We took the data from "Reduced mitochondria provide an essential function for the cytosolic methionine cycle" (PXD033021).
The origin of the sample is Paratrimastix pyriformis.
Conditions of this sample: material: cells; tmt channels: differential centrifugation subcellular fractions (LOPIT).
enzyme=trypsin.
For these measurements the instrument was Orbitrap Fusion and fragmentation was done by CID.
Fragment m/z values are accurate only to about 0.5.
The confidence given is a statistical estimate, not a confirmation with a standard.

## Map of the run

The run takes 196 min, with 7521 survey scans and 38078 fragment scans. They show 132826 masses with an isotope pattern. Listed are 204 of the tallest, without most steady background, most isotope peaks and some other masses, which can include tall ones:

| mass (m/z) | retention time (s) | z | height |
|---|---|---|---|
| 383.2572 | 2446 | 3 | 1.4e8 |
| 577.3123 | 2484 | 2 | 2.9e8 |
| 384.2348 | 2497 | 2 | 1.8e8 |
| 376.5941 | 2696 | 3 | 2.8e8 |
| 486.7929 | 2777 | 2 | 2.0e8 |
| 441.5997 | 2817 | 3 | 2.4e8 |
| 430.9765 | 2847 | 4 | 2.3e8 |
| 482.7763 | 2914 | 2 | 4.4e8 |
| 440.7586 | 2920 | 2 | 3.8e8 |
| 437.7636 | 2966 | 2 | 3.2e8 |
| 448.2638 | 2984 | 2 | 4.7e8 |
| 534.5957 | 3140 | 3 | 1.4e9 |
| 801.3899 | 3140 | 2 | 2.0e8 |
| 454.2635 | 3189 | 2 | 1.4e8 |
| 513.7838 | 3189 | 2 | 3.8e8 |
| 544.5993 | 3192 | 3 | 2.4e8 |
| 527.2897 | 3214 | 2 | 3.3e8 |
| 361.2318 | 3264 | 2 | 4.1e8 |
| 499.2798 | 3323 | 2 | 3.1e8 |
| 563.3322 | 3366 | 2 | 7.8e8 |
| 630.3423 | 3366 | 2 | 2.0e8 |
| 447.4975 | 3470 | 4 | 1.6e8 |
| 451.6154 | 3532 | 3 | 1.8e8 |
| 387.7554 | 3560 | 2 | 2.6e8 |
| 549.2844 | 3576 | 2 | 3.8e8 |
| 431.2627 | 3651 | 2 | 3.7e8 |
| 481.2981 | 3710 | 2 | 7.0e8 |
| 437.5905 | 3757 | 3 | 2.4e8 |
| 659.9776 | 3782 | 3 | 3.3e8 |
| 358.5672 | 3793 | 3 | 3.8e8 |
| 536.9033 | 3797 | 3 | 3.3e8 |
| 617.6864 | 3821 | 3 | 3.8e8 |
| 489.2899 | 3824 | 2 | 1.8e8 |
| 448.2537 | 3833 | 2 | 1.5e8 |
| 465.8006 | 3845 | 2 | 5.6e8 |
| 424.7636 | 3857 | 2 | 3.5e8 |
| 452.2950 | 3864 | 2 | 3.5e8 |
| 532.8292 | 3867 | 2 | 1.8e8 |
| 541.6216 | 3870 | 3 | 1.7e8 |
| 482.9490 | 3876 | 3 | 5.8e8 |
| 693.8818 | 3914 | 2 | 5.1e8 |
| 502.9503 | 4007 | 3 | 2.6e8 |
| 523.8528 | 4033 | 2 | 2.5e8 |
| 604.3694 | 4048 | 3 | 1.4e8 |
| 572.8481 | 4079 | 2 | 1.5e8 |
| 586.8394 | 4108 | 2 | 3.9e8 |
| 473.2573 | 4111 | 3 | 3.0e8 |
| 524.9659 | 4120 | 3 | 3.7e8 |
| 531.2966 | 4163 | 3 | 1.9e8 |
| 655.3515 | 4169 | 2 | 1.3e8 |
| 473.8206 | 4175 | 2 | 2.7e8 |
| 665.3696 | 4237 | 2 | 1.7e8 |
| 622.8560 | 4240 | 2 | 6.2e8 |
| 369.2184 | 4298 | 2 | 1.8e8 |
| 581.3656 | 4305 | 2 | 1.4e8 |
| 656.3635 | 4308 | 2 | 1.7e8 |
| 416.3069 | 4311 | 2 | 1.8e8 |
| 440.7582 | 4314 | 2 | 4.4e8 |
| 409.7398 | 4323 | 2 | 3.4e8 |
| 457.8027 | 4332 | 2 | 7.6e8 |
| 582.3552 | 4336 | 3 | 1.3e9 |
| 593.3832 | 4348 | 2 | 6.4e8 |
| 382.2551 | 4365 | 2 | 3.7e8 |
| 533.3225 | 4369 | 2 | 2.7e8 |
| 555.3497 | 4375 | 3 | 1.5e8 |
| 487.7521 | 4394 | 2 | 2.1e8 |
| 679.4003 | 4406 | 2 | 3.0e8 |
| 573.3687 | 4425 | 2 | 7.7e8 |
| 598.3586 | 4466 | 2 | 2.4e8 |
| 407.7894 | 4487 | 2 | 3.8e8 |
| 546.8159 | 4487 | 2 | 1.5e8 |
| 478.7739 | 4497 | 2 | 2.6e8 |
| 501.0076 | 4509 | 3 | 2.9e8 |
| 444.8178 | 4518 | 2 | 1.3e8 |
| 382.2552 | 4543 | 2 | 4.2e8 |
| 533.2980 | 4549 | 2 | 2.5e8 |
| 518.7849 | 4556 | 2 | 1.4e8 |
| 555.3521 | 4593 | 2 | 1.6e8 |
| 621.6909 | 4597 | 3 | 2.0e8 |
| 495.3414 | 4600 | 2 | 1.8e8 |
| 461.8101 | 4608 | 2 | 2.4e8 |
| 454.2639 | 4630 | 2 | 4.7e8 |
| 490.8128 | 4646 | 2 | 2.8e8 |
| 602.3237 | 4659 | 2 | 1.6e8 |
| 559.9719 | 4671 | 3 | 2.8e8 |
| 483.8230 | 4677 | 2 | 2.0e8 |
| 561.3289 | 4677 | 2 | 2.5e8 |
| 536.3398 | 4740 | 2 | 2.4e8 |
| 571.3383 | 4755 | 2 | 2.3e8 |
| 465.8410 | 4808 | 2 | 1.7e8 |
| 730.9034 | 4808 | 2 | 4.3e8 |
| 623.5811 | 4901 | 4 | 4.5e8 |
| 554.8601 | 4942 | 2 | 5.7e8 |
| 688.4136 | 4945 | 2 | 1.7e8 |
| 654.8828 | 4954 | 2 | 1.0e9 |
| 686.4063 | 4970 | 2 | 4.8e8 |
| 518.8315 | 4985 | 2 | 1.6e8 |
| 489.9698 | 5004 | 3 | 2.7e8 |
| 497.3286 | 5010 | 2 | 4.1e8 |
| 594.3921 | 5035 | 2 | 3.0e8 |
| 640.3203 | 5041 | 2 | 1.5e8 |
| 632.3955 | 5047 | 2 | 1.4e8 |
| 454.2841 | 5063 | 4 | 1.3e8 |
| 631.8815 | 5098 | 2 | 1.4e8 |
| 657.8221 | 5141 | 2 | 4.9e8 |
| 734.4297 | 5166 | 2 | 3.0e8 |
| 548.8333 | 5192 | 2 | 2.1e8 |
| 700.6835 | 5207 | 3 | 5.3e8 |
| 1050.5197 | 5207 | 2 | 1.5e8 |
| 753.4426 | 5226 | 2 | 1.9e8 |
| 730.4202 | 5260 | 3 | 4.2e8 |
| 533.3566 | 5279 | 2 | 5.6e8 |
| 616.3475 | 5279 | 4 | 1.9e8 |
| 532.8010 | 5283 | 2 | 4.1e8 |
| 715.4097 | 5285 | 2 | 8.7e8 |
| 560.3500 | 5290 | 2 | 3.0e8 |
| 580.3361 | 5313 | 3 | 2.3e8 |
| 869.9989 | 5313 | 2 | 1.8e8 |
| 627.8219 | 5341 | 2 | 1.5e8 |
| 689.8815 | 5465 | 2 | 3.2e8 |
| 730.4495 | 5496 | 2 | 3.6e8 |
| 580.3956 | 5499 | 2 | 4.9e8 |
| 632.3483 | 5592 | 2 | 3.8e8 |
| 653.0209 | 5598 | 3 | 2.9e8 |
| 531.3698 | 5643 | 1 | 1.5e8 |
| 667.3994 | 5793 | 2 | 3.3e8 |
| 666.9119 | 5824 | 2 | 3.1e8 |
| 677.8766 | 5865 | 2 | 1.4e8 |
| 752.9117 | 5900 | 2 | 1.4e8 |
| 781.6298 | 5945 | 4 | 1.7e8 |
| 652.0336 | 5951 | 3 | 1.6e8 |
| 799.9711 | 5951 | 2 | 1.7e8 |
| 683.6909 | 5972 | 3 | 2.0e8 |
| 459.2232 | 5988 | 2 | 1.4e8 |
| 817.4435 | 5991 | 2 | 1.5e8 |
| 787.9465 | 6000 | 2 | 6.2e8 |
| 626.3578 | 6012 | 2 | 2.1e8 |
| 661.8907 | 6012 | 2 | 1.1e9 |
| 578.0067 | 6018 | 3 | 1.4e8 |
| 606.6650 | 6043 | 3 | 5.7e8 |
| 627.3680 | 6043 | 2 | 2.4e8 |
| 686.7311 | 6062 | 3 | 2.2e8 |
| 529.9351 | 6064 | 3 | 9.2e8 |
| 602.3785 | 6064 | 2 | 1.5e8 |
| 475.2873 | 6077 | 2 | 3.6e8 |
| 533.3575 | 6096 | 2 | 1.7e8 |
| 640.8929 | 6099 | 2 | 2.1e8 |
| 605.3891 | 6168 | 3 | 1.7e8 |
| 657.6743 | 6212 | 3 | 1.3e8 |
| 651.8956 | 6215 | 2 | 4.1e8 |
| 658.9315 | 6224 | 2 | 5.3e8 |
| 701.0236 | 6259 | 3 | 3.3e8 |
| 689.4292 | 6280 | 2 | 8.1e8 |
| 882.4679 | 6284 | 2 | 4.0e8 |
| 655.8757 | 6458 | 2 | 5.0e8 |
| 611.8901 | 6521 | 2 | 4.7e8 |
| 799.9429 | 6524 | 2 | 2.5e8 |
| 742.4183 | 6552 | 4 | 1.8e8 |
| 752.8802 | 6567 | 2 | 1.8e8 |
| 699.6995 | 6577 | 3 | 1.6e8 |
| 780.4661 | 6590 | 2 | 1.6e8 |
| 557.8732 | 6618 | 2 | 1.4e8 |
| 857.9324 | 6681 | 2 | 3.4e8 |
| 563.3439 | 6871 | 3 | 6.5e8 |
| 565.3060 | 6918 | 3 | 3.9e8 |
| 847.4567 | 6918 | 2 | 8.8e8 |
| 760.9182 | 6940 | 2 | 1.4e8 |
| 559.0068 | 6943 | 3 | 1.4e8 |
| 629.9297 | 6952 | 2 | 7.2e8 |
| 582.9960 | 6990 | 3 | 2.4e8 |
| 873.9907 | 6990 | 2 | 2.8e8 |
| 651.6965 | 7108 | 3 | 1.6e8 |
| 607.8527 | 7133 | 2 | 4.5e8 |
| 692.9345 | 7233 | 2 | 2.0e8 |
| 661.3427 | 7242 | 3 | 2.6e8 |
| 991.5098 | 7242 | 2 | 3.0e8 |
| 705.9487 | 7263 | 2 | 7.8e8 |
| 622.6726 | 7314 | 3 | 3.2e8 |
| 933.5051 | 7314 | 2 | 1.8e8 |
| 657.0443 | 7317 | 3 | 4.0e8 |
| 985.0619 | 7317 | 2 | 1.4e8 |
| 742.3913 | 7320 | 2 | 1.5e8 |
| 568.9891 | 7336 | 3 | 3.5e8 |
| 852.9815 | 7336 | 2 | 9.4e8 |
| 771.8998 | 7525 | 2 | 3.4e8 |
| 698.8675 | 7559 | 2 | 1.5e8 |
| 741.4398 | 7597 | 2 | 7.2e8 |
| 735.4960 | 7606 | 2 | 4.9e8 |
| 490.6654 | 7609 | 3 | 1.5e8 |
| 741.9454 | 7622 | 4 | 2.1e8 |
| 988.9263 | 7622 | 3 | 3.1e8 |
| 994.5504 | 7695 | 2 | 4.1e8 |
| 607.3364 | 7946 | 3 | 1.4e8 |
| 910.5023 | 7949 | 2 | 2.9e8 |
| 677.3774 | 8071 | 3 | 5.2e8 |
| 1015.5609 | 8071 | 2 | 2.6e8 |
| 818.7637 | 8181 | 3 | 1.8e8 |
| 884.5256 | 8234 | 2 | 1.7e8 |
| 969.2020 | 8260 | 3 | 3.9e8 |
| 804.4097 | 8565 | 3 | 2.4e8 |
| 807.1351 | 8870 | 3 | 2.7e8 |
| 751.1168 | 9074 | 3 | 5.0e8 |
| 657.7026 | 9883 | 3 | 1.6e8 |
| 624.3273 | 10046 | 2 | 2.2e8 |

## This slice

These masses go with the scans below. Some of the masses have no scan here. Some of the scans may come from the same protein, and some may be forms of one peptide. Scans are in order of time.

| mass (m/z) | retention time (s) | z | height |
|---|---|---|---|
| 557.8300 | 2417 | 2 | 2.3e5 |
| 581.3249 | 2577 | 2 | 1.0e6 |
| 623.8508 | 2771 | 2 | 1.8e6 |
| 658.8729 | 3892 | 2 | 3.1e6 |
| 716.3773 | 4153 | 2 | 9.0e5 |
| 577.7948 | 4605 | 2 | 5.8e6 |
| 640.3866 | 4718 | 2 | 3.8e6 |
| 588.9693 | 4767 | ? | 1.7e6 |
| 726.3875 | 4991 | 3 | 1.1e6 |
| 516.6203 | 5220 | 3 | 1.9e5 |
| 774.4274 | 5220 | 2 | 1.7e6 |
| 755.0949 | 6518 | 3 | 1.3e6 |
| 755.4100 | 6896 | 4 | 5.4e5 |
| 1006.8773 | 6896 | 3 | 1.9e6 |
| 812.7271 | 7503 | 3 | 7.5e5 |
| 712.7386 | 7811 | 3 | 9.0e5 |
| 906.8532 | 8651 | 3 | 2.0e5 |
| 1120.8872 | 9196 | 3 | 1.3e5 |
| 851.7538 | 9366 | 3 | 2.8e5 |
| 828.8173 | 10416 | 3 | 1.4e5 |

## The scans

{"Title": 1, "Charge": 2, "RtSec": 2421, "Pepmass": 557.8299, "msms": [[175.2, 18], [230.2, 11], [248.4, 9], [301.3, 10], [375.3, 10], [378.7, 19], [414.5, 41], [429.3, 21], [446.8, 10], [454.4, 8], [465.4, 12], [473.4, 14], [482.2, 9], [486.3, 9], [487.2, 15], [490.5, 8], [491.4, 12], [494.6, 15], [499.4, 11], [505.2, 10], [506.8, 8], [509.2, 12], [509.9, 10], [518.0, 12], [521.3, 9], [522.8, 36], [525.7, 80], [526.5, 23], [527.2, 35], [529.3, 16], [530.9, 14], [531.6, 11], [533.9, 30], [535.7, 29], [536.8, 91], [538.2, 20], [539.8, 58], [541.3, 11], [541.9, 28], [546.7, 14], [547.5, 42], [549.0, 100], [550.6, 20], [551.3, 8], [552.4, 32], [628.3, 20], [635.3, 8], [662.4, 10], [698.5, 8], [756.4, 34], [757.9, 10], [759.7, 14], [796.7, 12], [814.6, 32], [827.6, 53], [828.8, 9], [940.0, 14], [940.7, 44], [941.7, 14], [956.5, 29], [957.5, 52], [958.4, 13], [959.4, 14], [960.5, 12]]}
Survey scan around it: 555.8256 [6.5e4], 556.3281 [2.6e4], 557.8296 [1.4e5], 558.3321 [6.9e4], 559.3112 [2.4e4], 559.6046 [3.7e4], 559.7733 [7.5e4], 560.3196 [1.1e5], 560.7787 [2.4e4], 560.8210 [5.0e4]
Putative IDs:
1. [TMT6plex]-AQQAQALR (medium)
Protein: Guanine exchange factor for Rac 30 (PAPYR_3064, A0ABQ8UPQ0), if the peptide is right
What each peak is:
549.0,parent-H2O 2+
827.6,b6
940.7,b7
756.4,b5
814.6,y7
429.3,b2
628.3,b4
175.2,y1
529.3,a3
487.2,y4
941.7,b7 iso1
301.3,b1

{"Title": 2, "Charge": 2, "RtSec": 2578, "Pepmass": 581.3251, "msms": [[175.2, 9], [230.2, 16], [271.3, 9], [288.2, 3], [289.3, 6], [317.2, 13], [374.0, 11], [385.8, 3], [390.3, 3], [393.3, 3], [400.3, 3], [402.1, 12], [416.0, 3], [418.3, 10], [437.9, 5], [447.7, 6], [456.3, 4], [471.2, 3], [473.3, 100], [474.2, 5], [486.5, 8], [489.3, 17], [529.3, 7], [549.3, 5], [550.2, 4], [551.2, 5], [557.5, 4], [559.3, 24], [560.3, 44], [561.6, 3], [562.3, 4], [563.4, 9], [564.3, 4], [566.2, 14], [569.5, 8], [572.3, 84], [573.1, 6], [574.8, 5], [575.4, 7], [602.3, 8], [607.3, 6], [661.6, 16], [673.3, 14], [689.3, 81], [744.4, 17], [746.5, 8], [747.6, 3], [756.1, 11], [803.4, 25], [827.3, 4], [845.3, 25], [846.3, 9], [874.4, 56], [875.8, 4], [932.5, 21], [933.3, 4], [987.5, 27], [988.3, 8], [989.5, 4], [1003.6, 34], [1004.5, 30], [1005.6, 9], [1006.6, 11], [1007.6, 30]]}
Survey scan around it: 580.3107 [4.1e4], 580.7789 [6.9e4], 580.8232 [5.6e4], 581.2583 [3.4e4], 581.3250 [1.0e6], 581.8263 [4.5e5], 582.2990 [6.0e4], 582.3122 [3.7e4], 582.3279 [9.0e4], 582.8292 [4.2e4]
Putative IDs:
1. [TMT6plex]-STAAEGGALR (high)
Protein: Polymorphic outer membrane protein (PAPYR_6115, A0ABQ8UFY3)
What each peak is:
473.3,y5
572.3,parent-H2O 2+
689.3,b5
874.4,b8
560.3,b4
987.5,b9
803.4,b7
845.3,y9
489.3,b3
744.4,y8
673.3,y7
317.2,b1
418.3,b2
846.3,y9 iso1
175.2,y1
602.3,y6
289.3,a1
474.2,y5 iso1
456.3,y5-NH3
400.3,b2-H2O
471.2,b3-H2O
288.2,y2
390.3,a2

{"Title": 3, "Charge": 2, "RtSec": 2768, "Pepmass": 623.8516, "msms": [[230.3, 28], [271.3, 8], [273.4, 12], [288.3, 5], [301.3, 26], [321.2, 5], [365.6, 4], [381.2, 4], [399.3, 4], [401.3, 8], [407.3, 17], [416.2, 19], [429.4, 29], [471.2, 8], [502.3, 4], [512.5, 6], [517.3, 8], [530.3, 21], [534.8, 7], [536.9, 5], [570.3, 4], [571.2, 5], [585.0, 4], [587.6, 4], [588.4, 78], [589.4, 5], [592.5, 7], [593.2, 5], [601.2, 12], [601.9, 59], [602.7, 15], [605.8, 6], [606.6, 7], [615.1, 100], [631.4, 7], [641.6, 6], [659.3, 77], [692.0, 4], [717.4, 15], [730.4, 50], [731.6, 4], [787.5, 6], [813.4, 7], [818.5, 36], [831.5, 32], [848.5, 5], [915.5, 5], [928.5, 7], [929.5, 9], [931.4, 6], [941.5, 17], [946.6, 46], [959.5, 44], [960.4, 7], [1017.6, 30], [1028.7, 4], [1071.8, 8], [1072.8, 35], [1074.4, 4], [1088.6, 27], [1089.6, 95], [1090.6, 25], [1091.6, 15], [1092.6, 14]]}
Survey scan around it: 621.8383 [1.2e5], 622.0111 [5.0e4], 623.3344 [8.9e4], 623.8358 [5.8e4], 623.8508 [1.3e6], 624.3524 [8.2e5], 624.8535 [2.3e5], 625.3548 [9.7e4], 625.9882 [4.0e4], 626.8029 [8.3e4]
Putative IDs:
1. [TMT6plex]-AQTEATQLR (high)
Protein: WASH complex subunit CCDC53 (PAPYR_6348, A0ABQ8UI49)
What each peak is:
615.1,parent-H2O 2+
588.4,y5
659.3,b4
730.4,b5
946.6,y8
959.5,b7
818.5,y7
1072.8,b8
831.5,b6
429.4,b2
301.3,b1
530.3,b3
416.2,y3
941.5,b7-H2O
717.4,y6
273.4,a1
929.5,y8-NH3
401.3,a2
271.3,y2-NH3
517.3,y4
813.4,b6-H2O
928.5,y8-H2O
960.4,b7 iso1
631.4,a4
512.5,b3-H2O
589.4,y5 iso1
288.3,y2
399.3,y3-NH3
570.3,y5-H2O
502.3,a3

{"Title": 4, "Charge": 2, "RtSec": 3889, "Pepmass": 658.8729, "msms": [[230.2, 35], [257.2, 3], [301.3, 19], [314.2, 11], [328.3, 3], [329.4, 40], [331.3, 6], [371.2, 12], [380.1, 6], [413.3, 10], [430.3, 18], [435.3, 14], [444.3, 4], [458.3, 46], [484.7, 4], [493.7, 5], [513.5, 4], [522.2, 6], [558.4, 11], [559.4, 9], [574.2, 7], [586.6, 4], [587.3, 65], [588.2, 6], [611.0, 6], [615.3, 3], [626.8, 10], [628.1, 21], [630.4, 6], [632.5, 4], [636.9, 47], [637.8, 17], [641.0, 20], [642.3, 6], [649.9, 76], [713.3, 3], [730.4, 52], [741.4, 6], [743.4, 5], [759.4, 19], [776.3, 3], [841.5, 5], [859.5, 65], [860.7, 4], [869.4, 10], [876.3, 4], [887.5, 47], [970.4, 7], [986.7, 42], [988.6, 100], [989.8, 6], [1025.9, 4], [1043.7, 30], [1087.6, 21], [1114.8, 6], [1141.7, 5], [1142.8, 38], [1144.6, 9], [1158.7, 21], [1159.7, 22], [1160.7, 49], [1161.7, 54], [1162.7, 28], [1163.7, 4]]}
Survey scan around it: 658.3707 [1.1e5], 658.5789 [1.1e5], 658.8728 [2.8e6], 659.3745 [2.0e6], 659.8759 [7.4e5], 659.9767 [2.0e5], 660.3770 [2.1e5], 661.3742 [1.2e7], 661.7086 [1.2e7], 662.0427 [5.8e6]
Putative IDs:
1. [TMT6plex]-VEEATQVGVR (high)
Protein: glucose-6-phosphate 1-epimerase (PAPYR_7627, A0ABQ8UCI7)
What each peak is:
988.6,y9
649.9,parent-H2O 2+
859.5,y8
587.3,b3
730.4,y7
887.5,b6
458.3,b2
986.7,b7
329.4,b1
1142.8,b9
1043.7,b8
301.3,a1
759.4,b5
430.3,y4 or a2
314.2,y3-NH3
558.4,y5
413.3,y4-NH3
970.4,y9-H2O
630.4,a4
741.4,b5-H2O
331.3,y3
642.3,y6-NH3
588.2,b3 iso1
841.5,y8-H2O
713.3,y7-NH3
257.2,y2-NH3

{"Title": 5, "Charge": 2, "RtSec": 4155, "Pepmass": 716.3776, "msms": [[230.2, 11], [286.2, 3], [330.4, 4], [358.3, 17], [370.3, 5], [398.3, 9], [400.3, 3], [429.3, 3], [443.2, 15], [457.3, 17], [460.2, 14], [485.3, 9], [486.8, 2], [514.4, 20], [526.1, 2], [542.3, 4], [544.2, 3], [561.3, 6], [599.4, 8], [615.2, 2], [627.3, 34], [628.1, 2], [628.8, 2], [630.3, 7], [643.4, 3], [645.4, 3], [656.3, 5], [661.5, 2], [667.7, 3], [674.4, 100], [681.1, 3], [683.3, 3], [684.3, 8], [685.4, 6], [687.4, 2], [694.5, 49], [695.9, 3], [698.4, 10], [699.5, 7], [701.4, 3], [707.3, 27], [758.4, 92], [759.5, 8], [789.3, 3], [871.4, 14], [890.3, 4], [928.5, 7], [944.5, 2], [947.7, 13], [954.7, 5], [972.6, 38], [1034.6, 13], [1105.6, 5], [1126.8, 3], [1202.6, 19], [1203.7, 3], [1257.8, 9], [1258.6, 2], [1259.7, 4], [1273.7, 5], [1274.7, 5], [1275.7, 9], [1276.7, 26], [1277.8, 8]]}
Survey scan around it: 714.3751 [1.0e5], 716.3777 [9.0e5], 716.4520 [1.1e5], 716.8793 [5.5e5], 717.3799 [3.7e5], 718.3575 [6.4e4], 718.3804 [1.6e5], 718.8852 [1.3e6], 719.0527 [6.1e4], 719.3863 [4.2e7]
Putative IDs:
1. [TMT6plex]-PASGTDITPGMR (high)
Protein: Translation initiation factor eIF2B subunit alpha (PAPYR_1308, A0ABQ8USM2)
What each peak is:
674.4,y6
758.4,b6
972.6,b8
707.3,parent-H2O 2+
514.4,a4
457.3,a3
443.2,y4-NH3
460.2,y4
871.4,b7
1034.6,y10
947.7,y9
398.3,b2
485.3,b3
1257.8,b11
759.5,b6 iso1
561.3,y5
370.3,a2
1105.6,y11
656.3,y6-H2O
890.3,y8
542.3,b4
643.4,b5
1126.8,b10
789.3,y7
944.5,a8
1258.6,b11 iso1

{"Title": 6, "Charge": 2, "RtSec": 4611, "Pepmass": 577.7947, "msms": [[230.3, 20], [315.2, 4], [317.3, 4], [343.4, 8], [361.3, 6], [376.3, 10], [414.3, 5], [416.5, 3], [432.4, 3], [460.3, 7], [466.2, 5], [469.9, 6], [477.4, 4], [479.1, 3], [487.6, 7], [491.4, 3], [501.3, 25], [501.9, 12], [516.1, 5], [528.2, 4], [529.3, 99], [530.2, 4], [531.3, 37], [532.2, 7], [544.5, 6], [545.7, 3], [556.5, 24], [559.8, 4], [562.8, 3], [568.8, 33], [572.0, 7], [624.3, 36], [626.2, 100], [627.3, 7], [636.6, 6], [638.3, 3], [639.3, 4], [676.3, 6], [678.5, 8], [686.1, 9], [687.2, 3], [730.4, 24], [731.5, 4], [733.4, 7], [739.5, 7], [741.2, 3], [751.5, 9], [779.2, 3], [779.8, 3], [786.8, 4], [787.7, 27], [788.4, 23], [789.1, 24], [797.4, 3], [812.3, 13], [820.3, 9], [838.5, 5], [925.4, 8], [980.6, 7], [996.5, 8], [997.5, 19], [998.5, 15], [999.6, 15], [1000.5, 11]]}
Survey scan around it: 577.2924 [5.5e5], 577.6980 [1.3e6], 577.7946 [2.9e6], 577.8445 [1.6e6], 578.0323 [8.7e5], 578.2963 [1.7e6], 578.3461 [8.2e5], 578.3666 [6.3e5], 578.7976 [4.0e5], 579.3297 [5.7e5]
Putative IDs:
1. [TMT6plex]-LADFGSC[Carbamidomethyl]R (fairly high)
2. [TMT6plex]-LADFGC[Carbamidomethyl]SR (very low)
Different peptides fit this precursor.
Protein: MAPK/MAK/MRK overlapping kinase (PAPYR_1548, A0ABQ8UVT8)
What each peak is (top candidate):
626.2,y5
529.3,b3
568.8,parent-H2O 2+
501.3,a3
812.3,y7
820.3,b6
343.4,b1
733.4,b5
627.3,y5 iso1
676.3,b4
414.3,b2
530.2,b3 iso1
315.2,a1
741.2,y6
479.1,y4

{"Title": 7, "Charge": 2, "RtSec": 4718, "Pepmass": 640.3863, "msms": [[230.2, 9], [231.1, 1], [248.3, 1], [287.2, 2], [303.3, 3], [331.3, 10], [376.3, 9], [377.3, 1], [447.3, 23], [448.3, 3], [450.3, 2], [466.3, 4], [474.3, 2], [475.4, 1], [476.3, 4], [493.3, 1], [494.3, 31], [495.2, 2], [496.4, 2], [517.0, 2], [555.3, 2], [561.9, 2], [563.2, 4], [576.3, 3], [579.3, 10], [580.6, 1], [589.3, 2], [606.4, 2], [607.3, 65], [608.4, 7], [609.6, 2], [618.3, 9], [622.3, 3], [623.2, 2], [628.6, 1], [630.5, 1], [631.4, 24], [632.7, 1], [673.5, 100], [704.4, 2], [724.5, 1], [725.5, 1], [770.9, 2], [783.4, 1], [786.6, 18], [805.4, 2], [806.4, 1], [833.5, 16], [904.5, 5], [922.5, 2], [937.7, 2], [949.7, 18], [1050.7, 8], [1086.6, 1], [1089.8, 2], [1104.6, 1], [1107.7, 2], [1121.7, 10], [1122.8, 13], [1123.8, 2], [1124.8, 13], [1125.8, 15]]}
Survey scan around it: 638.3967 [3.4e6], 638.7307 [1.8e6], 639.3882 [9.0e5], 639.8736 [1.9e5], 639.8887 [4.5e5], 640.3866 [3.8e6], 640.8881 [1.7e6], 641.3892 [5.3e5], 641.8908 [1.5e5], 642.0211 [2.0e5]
Putative IDs:
1. [TMT6plex]-TYLPEAK[TMT6plex] (high)
Protein: MAPK/MAK/MRK overlapping kinase (PAPYR_1548, A0ABQ8UVT8)
What each peak is:
673.5,y4
607.3,b3
494.3,b2
631.4,parent-H2O 2+
447.3,y2
786.6,y5
949.7,y6
833.5,b5
331.3,b1
579.3,a3
376.3,y1
608.4,b3 iso1
904.5,b6
466.3,a2
476.3,b2-H2O
303.3,a1
576.3,y3
448.3,y2 iso1
805.4,a5
495.2,b2 iso1
704.4,b4
377.3,y1 iso1

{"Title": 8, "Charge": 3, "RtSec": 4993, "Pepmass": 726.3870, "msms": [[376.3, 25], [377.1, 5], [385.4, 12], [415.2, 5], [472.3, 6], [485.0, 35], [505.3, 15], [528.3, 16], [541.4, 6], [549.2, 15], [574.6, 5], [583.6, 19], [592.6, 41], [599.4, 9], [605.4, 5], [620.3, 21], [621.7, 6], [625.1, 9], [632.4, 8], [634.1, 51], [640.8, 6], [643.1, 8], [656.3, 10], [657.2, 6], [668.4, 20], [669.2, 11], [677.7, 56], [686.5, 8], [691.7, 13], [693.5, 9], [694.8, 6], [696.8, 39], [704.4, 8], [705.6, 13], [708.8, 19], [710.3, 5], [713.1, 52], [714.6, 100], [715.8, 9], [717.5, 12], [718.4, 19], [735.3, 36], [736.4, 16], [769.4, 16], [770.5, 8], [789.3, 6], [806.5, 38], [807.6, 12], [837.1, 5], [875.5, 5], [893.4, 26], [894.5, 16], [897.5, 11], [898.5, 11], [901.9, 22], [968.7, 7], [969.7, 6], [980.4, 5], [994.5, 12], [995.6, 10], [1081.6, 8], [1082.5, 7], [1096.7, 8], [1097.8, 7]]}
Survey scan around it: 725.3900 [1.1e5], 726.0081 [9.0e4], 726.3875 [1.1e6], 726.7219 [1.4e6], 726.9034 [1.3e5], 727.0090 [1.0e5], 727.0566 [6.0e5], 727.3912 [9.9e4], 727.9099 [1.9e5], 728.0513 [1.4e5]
Putative IDs:
1. [TMT6plex]-NAIAGLQAQSTSADDEK[TMT6plex] (high)
Protein: LicD/FKTN/FKRP nucleotidyltransferase domain-containing protein (PAPYR_8571, A0ABQ8UG19)
What each peak is:
677.7,b12-H2O 2+
713.1,b13-H2O 2+
634.1,b11-H2O 2+
592.6,b10 2+
806.5,y5
735.3,y4
485.0,b8 2+
893.4,y6
376.3,y1
901.9,b16 2+
620.3,y3
718.4,y4-NH3
769.4,b6
736.4,y4 iso1
894.5,y6 iso1
528.3,b3
505.3,y2
994.5,y7
807.6,y5 iso1
897.5,b7
995.6,y7 iso1
656.3,b5
599.4,b4
770.5,b6 iso1
643.1,b11 2+
686.5,b12 2+
1096.7,b9
1081.6,y8
968.7,b8
541.4,y8 2+
640.8,y10 2+
969.7,b8 iso1
837.1,b15 2+
605.4,y9 2+
377.1,y1 iso1
415.2,b2

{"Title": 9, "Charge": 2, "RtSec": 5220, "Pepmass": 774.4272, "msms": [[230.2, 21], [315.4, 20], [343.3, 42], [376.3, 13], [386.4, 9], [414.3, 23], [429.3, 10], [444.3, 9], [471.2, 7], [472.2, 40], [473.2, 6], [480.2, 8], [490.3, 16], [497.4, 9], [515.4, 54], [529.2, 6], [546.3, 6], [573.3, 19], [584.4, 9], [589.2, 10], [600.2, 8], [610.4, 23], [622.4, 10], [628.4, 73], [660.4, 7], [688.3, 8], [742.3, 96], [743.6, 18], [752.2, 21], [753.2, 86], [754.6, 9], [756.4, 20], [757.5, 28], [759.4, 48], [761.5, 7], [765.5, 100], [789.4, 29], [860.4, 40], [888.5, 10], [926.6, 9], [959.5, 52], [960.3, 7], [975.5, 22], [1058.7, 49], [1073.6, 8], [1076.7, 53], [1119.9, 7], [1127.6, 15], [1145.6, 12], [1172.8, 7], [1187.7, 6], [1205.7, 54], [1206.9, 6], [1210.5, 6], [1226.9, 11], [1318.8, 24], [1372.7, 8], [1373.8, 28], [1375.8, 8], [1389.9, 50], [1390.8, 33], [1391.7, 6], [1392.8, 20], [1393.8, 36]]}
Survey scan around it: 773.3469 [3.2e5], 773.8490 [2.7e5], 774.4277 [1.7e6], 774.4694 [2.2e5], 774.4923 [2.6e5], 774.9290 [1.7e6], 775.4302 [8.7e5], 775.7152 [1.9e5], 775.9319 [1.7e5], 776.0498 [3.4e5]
Putative IDs:
1. [TMT6plex]-LETSEAVVSVER (high)
Protein: LicD/FKTN/FKRP nucleotidyltransferase domain-containing protein (PAPYR_8571, A0ABQ8UG19)
What each peak is:
765.5,parent-H2O 2+
1205.7,y11
1076.7,y10
959.5,b7
1058.7,b8
759.4,y7
343.3,b1
860.4,b6
472.2,b2
789.4,b5
1373.8,b11
975.5,y9
315.4,a1
573.3,b3
490.3,y4
1127.6,b9-H2O
1145.6,b9
589.2,y5
888.5,y8
444.3,a2
688.3,y6
660.4,b4
960.3,b7 iso1
761.5,a5
1187.7,y11-H2O
1206.9,y11 iso1

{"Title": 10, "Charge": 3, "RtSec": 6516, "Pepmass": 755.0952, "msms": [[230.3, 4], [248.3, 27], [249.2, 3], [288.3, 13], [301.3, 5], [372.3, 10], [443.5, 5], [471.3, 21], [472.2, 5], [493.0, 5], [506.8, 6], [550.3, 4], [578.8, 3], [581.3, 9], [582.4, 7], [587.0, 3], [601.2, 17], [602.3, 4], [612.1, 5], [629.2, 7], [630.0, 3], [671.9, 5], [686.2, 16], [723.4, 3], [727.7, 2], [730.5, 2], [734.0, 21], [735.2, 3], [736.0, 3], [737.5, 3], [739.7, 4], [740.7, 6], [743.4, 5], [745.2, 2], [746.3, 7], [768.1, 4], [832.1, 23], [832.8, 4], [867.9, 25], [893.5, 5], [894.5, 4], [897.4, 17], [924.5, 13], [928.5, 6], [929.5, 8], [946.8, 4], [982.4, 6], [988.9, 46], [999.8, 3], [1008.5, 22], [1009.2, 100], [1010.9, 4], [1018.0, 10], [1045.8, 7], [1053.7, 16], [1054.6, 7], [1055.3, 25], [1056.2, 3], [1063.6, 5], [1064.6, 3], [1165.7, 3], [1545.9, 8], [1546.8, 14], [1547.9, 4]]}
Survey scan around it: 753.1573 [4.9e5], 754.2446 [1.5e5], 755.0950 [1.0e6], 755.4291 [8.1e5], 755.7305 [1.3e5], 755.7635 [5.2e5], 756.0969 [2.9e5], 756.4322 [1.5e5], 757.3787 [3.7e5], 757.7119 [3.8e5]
Putative IDs: unidentified

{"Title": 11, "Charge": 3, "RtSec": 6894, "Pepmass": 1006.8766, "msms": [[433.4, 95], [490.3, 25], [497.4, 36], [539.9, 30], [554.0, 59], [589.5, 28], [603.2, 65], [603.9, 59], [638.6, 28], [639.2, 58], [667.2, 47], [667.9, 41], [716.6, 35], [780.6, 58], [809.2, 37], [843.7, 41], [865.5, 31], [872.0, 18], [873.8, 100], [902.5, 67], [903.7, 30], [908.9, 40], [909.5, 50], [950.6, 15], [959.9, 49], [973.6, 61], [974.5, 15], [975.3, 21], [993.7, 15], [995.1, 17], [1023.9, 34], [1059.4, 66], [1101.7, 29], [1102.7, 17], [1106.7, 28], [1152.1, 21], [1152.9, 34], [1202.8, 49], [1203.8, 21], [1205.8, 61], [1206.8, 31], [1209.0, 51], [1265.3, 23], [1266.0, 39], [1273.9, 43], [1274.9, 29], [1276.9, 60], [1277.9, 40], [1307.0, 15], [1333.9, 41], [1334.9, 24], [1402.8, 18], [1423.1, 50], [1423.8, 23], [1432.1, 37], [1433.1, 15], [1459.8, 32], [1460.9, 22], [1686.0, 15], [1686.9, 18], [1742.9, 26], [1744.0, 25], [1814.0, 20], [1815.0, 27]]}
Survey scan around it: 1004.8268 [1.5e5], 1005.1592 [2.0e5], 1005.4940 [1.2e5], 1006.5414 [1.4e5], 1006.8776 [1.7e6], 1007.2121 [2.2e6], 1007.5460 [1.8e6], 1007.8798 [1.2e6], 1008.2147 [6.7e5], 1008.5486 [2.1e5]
Putative IDs:
1. [TMT6plex]-YK[TMT6plex]DQLVAGPEGEATQAGELLTVDR (high)
Protein: glucose-6-phosphate 1-epimerase (PAPYR_7627, A0ABQ8UCI7)
What each peak is:
873.8,b12 2+
433.4,b3 2+
902.5,y8
1059.4,b16 2+
1205.8,b6
973.6,y9
1276.9,b7
554.0,b5 2+
780.6,b10 2+
639.2,b7 2+
1209.0,b19 2+
1423.1,b23 2+
1202.8,y11
959.9,b14 2+
1273.9,y12
1333.9,b8
843.7,y16 2+
908.9,b13 2+
1277.9,b7 iso1
809.2,b11 2+
497.4,b4 2+
716.6,y6
1023.9,b15 2+
1459.8,y14
865.5,b3
1206.8,b6 iso1
903.7,y8 iso1
1274.9,y12 iso1
1101.7,y10
1106.7,b5
1815.0,y18 iso1
1742.9,y17
490.3,y4
1744.0,y17 iso1
1334.9,b8 iso1
1265.3,b20 2+
1460.9,y14 iso1
1152.1,b18 2+
1203.8,y11 iso1
1814.0,y18
1402.8,y13
872.0,y17 2+
1686.9,y16 iso1
1102.7,y10 iso1
993.7,b4
1686.0,y16
1307.0,b21-H2O 2+
974.5,y9 iso1
950.6,b14-H2O 2+

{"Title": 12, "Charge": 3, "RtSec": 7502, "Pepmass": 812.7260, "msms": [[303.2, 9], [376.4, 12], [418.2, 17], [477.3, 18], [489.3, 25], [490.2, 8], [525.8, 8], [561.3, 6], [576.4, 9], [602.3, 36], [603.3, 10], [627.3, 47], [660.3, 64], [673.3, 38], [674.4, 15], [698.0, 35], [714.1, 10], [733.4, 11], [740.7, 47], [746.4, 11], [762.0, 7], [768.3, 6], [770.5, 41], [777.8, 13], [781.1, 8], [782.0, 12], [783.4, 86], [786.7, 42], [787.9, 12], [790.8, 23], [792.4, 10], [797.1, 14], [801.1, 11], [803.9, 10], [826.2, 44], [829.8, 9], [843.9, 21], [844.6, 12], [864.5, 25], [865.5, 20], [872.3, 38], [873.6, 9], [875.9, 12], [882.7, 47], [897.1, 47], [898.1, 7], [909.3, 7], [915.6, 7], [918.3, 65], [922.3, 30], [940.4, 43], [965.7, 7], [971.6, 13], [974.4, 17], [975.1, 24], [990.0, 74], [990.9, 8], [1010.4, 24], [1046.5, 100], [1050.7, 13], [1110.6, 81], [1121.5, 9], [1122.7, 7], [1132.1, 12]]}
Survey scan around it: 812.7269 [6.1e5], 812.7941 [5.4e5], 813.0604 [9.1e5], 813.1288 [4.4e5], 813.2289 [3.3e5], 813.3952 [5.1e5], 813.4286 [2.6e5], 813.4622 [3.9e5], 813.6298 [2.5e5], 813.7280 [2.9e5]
Putative IDs:
1. [TMT6plex]-FEETQWADNDGGALALADGAR (high)
Protein: Polymorphic outer membrane protein (PAPYR_6115, A0ABQ8UFY3)
What each peak is:
918.3,b15 2+
882.7,b14 2+
826.2,b13 2+
786.7,y8 or y16 2+
673.3,y7
602.3,y6
489.3,y5
864.5,b5
477.3,y11-H2O 2+
974.4,b16 2+
418.2,y4
674.4,y7 iso1
1050.7,b6
971.6,y11
733.4,b10 2+
603.3,y6 iso1
303.2,y3
873.6,b14-H2O 2+
1121.5,b7
525.8,b6 2+
490.2,y5 iso1
762.0,b11 2+
561.3,b7 2+

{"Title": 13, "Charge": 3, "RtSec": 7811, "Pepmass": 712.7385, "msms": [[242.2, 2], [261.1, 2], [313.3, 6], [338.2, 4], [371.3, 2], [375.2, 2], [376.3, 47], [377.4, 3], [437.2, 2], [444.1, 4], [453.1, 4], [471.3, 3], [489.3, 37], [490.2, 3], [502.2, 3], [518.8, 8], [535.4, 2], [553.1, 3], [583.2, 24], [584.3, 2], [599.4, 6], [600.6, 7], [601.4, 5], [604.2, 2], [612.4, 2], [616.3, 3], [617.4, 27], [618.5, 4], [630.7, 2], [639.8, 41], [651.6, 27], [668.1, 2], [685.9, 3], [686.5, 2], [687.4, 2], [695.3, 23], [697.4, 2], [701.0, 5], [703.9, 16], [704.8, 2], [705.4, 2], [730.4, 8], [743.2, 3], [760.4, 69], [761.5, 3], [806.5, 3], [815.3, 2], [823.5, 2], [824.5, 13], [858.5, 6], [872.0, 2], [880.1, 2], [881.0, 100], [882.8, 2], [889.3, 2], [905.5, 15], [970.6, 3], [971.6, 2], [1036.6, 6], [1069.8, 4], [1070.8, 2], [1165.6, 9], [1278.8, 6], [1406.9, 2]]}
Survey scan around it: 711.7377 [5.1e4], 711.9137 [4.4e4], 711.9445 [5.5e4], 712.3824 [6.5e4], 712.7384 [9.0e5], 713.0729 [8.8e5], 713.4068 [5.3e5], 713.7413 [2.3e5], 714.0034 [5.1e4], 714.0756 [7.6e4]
Putative IDs:
1. [TMT6plex]-TSDATTVMELQLQLK[TMT6plex] (high)
Protein: Translation initiation factor eIF2B subunit alpha (PAPYR_1308, A0ABQ8USM2)
What each peak is:
881.0,b14 2+
760.4,b12 2+
376.3,y1
639.8,b10 2+
489.3,y2
617.4,y3
583.2,b9 2+
703.9,b11 2+
905.5,b7
824.5,b13 2+
1165.6,b9
730.4,y4
518.8,b8 2+
1036.6,b8
858.5,y5
599.4,y3-H2O
1278.8,b10
618.5,y3 iso1
806.5,b6
490.2,y2 iso1
471.3,y2-H2O
616.3,y8 2+
377.4,y1 iso1
705.4,b5

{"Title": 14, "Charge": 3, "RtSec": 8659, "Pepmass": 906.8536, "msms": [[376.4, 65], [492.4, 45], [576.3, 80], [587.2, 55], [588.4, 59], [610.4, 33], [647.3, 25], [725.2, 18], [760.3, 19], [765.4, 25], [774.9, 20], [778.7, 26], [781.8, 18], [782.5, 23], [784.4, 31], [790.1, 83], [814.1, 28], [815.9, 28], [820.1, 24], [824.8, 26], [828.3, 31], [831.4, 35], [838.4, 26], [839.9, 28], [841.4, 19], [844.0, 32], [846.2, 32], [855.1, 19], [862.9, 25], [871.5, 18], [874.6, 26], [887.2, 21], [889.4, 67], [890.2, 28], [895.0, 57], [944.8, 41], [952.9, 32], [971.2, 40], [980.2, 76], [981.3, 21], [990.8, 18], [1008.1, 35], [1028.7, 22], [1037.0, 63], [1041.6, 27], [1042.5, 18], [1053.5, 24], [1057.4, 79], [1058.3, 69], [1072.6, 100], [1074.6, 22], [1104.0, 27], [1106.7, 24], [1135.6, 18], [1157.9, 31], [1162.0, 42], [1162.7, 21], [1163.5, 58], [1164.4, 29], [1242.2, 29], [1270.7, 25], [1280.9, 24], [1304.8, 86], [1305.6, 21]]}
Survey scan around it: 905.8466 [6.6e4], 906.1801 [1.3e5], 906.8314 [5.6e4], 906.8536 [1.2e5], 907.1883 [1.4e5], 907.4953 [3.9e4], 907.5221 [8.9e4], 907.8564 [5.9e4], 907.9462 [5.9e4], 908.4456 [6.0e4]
Putative IDs: no confident match

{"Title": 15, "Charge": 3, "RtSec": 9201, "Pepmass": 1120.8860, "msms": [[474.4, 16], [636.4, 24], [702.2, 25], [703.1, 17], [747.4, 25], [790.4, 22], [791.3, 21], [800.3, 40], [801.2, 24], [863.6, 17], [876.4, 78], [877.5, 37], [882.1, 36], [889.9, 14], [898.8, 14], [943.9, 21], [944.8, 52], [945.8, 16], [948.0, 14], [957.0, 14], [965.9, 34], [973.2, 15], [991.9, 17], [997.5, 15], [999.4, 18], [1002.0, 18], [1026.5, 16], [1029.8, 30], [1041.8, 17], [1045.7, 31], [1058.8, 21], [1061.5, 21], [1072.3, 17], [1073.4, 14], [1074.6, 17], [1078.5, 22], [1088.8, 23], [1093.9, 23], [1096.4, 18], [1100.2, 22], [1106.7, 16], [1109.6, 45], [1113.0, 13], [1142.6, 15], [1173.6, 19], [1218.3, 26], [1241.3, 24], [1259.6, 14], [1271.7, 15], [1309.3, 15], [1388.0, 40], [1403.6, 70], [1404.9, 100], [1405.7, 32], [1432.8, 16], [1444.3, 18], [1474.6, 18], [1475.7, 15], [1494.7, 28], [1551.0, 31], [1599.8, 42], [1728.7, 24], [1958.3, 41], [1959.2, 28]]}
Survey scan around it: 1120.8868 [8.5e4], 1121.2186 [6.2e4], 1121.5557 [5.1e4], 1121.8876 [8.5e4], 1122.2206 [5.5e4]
Putative IDs:
1. [TMT6plex]-MIC[Carbamidomethyl]IEPAQVDLVQC[Carbamidomethyl]APGGSWEGQMVLSR (fairly high)
Protein: glucose-6-phosphate 1-epimerase (PAPYR_7627, A0ABQ8UCI7)
What each peak is:
876.4,b5
1403.6,y13
877.5,b5 iso1
882.1,y16 2+
1045.7,y19 2+
747.4,b4
636.4,b9 2+
790.4,y7
943.9,b14 2+
1444.3,y26 2+ or b24 2+
1474.6,y14
474.4,y4 or b2
1026.5,b7-H2O
1271.7,b9
1475.7,y14 iso1

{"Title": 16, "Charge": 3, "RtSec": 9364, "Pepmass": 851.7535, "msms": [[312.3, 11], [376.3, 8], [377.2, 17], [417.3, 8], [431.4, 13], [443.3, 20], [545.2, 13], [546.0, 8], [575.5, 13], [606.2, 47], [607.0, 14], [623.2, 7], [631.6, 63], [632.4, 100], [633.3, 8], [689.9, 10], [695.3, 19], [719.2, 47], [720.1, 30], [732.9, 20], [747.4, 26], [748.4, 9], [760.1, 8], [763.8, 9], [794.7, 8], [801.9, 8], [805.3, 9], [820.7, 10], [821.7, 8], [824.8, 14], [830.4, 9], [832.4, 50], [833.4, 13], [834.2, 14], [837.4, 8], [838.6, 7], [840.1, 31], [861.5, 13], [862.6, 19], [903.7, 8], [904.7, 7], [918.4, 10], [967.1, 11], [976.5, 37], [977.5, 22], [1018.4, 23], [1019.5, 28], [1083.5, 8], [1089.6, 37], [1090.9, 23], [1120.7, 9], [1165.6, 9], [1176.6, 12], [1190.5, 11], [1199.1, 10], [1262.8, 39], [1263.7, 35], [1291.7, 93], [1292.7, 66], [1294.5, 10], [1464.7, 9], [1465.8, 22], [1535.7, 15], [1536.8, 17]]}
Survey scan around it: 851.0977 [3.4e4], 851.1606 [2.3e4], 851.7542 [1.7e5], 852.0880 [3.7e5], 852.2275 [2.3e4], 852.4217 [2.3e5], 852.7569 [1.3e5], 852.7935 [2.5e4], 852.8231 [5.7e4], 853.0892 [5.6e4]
Putative IDs:
1. [TMT6plex]-FPTGDDNISDPFWILYMHR (high)
Protein: THH1/TOM1/TOM3 domain-containing protein (PAPYR_1406, A0ABQ8UTQ4)
What each peak is:
632.4,b4
1291.7,b10
1292.7,b10 iso1
631.6,y9 2+
832.4,y6
606.2,y4
719.2,y5
1262.8,y9
976.5,b7
1089.6,b8
1263.7,y9 iso1
747.4,b5
1018.4,y7
977.5,b7 iso1
732.9,y11 2+
443.3,y3
862.6,b6
695.3,b11 2+
1536.8,b12 iso1
377.2,b1
1535.7,b12
607.0,y4 iso1
861.5,b13 2+
575.5,b3
833.4,y6 iso1
1176.6,b9
1190.5,b18 2+
312.3,y2
918.4,b14 2+
1464.7,y11
1165.6,y8
748.4,b5 iso1
633.3,b4 iso1
837.4,y13-H2O 2+

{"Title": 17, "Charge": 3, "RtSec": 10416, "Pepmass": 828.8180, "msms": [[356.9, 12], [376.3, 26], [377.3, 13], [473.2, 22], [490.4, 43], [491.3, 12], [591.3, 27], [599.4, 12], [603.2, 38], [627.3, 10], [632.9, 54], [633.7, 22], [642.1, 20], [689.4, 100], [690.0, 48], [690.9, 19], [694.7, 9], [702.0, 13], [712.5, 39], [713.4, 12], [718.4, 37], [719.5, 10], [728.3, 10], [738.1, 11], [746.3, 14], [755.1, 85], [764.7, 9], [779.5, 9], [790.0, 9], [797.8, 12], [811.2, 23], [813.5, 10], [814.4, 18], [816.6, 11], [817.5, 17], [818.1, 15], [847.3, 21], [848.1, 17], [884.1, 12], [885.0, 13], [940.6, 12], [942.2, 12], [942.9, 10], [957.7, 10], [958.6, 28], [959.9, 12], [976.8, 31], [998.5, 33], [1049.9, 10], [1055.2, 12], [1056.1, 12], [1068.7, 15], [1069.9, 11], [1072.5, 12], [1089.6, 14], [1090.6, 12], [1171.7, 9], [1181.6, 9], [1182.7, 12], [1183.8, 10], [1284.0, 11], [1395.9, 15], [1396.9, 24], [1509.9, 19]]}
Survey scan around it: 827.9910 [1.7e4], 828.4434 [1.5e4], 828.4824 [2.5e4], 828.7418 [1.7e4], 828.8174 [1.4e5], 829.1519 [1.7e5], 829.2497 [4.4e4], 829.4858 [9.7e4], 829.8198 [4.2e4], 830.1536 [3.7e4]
Putative IDs:
1. [TMT6plex]-QQLILDQLTLLEEDLNK[TMT6plex] (high)
Protein: Uncharacterized protein (PAPYR_5661, A0ABQ8UJ79)
What each peak is:
689.4,b10-H2O 2+
755.1,b11 2+
632.9,b9-H2O 2+
490.4,y2
712.5,b4
603.2,y3
718.4,y4
998.5,b15 2+
976.8,y6
591.3,b8 2+
376.3,y1
473.2,y2-NH3
847.3,y5
642.1,b9 2+
1395.9,b10
1068.7,b7
1089.6,y7
599.4,b3
940.6,b6
884.1,b13 2+
1055.2,b16 2+ or y16-H2O 2+
1090.6,y7 iso1
713.4,b4 iso1
491.3,y2 iso1
1072.5,y7-NH3
1069.9,b7 iso1
719.5,y4 iso1
1181.6,b8

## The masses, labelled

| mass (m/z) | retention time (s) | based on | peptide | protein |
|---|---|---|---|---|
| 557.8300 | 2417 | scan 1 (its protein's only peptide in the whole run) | [TMT6plex]-AQQAQALR (uncertain) | Guanine exchange factor for Rac 30 (A0ABQ8UPQ0), if the peptide is right (rests on one peptide) |
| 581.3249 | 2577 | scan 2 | [TMT6plex]-STAAEGGALR | Polymorphic outer membrane protein (A0ABQ8UFY3) |
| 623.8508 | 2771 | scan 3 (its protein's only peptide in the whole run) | [TMT6plex]-AQTEATQLR | WASH complex subunit CCDC53 (A0ABQ8UI49) (rests on one peptide) |
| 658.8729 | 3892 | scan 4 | [TMT6plex]-VEEATQVGVR | glucose-6-phosphate 1-epimerase (A0ABQ8UCI7) |
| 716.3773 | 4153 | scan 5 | [TMT6plex]-PASGTDITPGMR | Translation initiation factor eIF2B subunit alpha (A0ABQ8USM2) |
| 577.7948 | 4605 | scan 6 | [TMT6plex]-LADFGSC[Carbamidomethyl]R | MAPK/MAK/MRK overlapping kinase (A0ABQ8UVT8) |
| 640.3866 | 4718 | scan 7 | [TMT6plex]-TYLPEAK[TMT6plex] | MAPK/MAK/MRK overlapping kinase (A0ABQ8UVT8) |
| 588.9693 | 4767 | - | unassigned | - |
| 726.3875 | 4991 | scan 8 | [TMT6plex]-NAIAGLQAQSTSADDEK[TMT6plex] | LicD/FKTN/FKRP nucleotidyltransferase domain-containing protein (A0ABQ8UG19) |
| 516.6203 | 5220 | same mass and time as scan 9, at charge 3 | [TMT6plex]-LETSEAVVSVER | LicD/FKTN/FKRP nucleotidyltransferase domain-containing protein (A0ABQ8UG19) |
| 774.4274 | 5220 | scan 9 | [TMT6plex]-LETSEAVVSVER | LicD/FKTN/FKRP nucleotidyltransferase domain-containing protein (A0ABQ8UG19) |
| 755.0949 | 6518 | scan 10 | unassigned | - |
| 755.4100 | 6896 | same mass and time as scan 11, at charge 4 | [TMT6plex]-YK[TMT6plex]DQLVAGPEGEATQAGELLTVDR | glucose-6-phosphate 1-epimerase (A0ABQ8UCI7) |
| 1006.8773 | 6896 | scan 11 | [TMT6plex]-YK[TMT6plex]DQLVAGPEGEATQAGELLTVDR | glucose-6-phosphate 1-epimerase (A0ABQ8UCI7) |
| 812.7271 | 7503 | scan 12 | [TMT6plex]-FEETQWADNDGGALALADGAR | Polymorphic outer membrane protein (A0ABQ8UFY3) |
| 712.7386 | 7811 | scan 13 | [TMT6plex]-TSDATTVMELQLQLK[TMT6plex] | Translation initiation factor eIF2B subunit alpha (A0ABQ8USM2) |
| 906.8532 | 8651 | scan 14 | unassigned | - |
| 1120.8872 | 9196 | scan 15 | [TMT6plex]-MIC[Carbamidomethyl]IEPAQVDLVQC[Carbamidomethyl]APGGSWEGQMVLSR | glucose-6-phosphate 1-epimerase (A0ABQ8UCI7) |
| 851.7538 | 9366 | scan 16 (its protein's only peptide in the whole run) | [TMT6plex]-FPTGDDNISDPFWILYMHR | THH1/TOM1/TOM3 domain-containing protein (A0ABQ8UTQ4) (rests on one peptide) |
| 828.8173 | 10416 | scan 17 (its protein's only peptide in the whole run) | [TMT6plex]-QQLILDQLTLLEEDLNK[TMT6plex] | Uncharacterized protein (A0ABQ8UJ79) (rests on one peptide) |

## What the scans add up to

- Scans 2 and 12: 2 peptides of Polymorphic outer membrane protein (PAPYR_6115, A0ABQ8UFY3). These scans cover residues 964-973 and 1357-1377 of its 1663 residues.
- Scans 4, 11 and 15: 3 peptides of glucose-6-phosphate 1-epimerase (PAPYR_7627, A0ABQ8UCI7). These scans cover residues 178-187, 194-217 and 276-303 of its 304 residues.
- Scans 5 and 13: 2 peptides of Translation initiation factor eIF2B subunit alpha (PAPYR_1308, A0ABQ8USM2). These scans cover residues 40-54 and 160-171 of its 316 residues.
- Scans 6 and 7: 2 peptides of MAPK/MAK/MRK overlapping kinase (PAPYR_1548, A0ABQ8UVT8). These scans cover residues 98-104 and 143-150 of its 570 residues.
- Scans 8 and 9: 2 peptides of LicD/FKTN/FKRP nucleotidyltransferase domain-containing protein (PAPYR_8571, A0ABQ8UG19). These scans cover residues 170-186 and 214-225 of its 798 residues.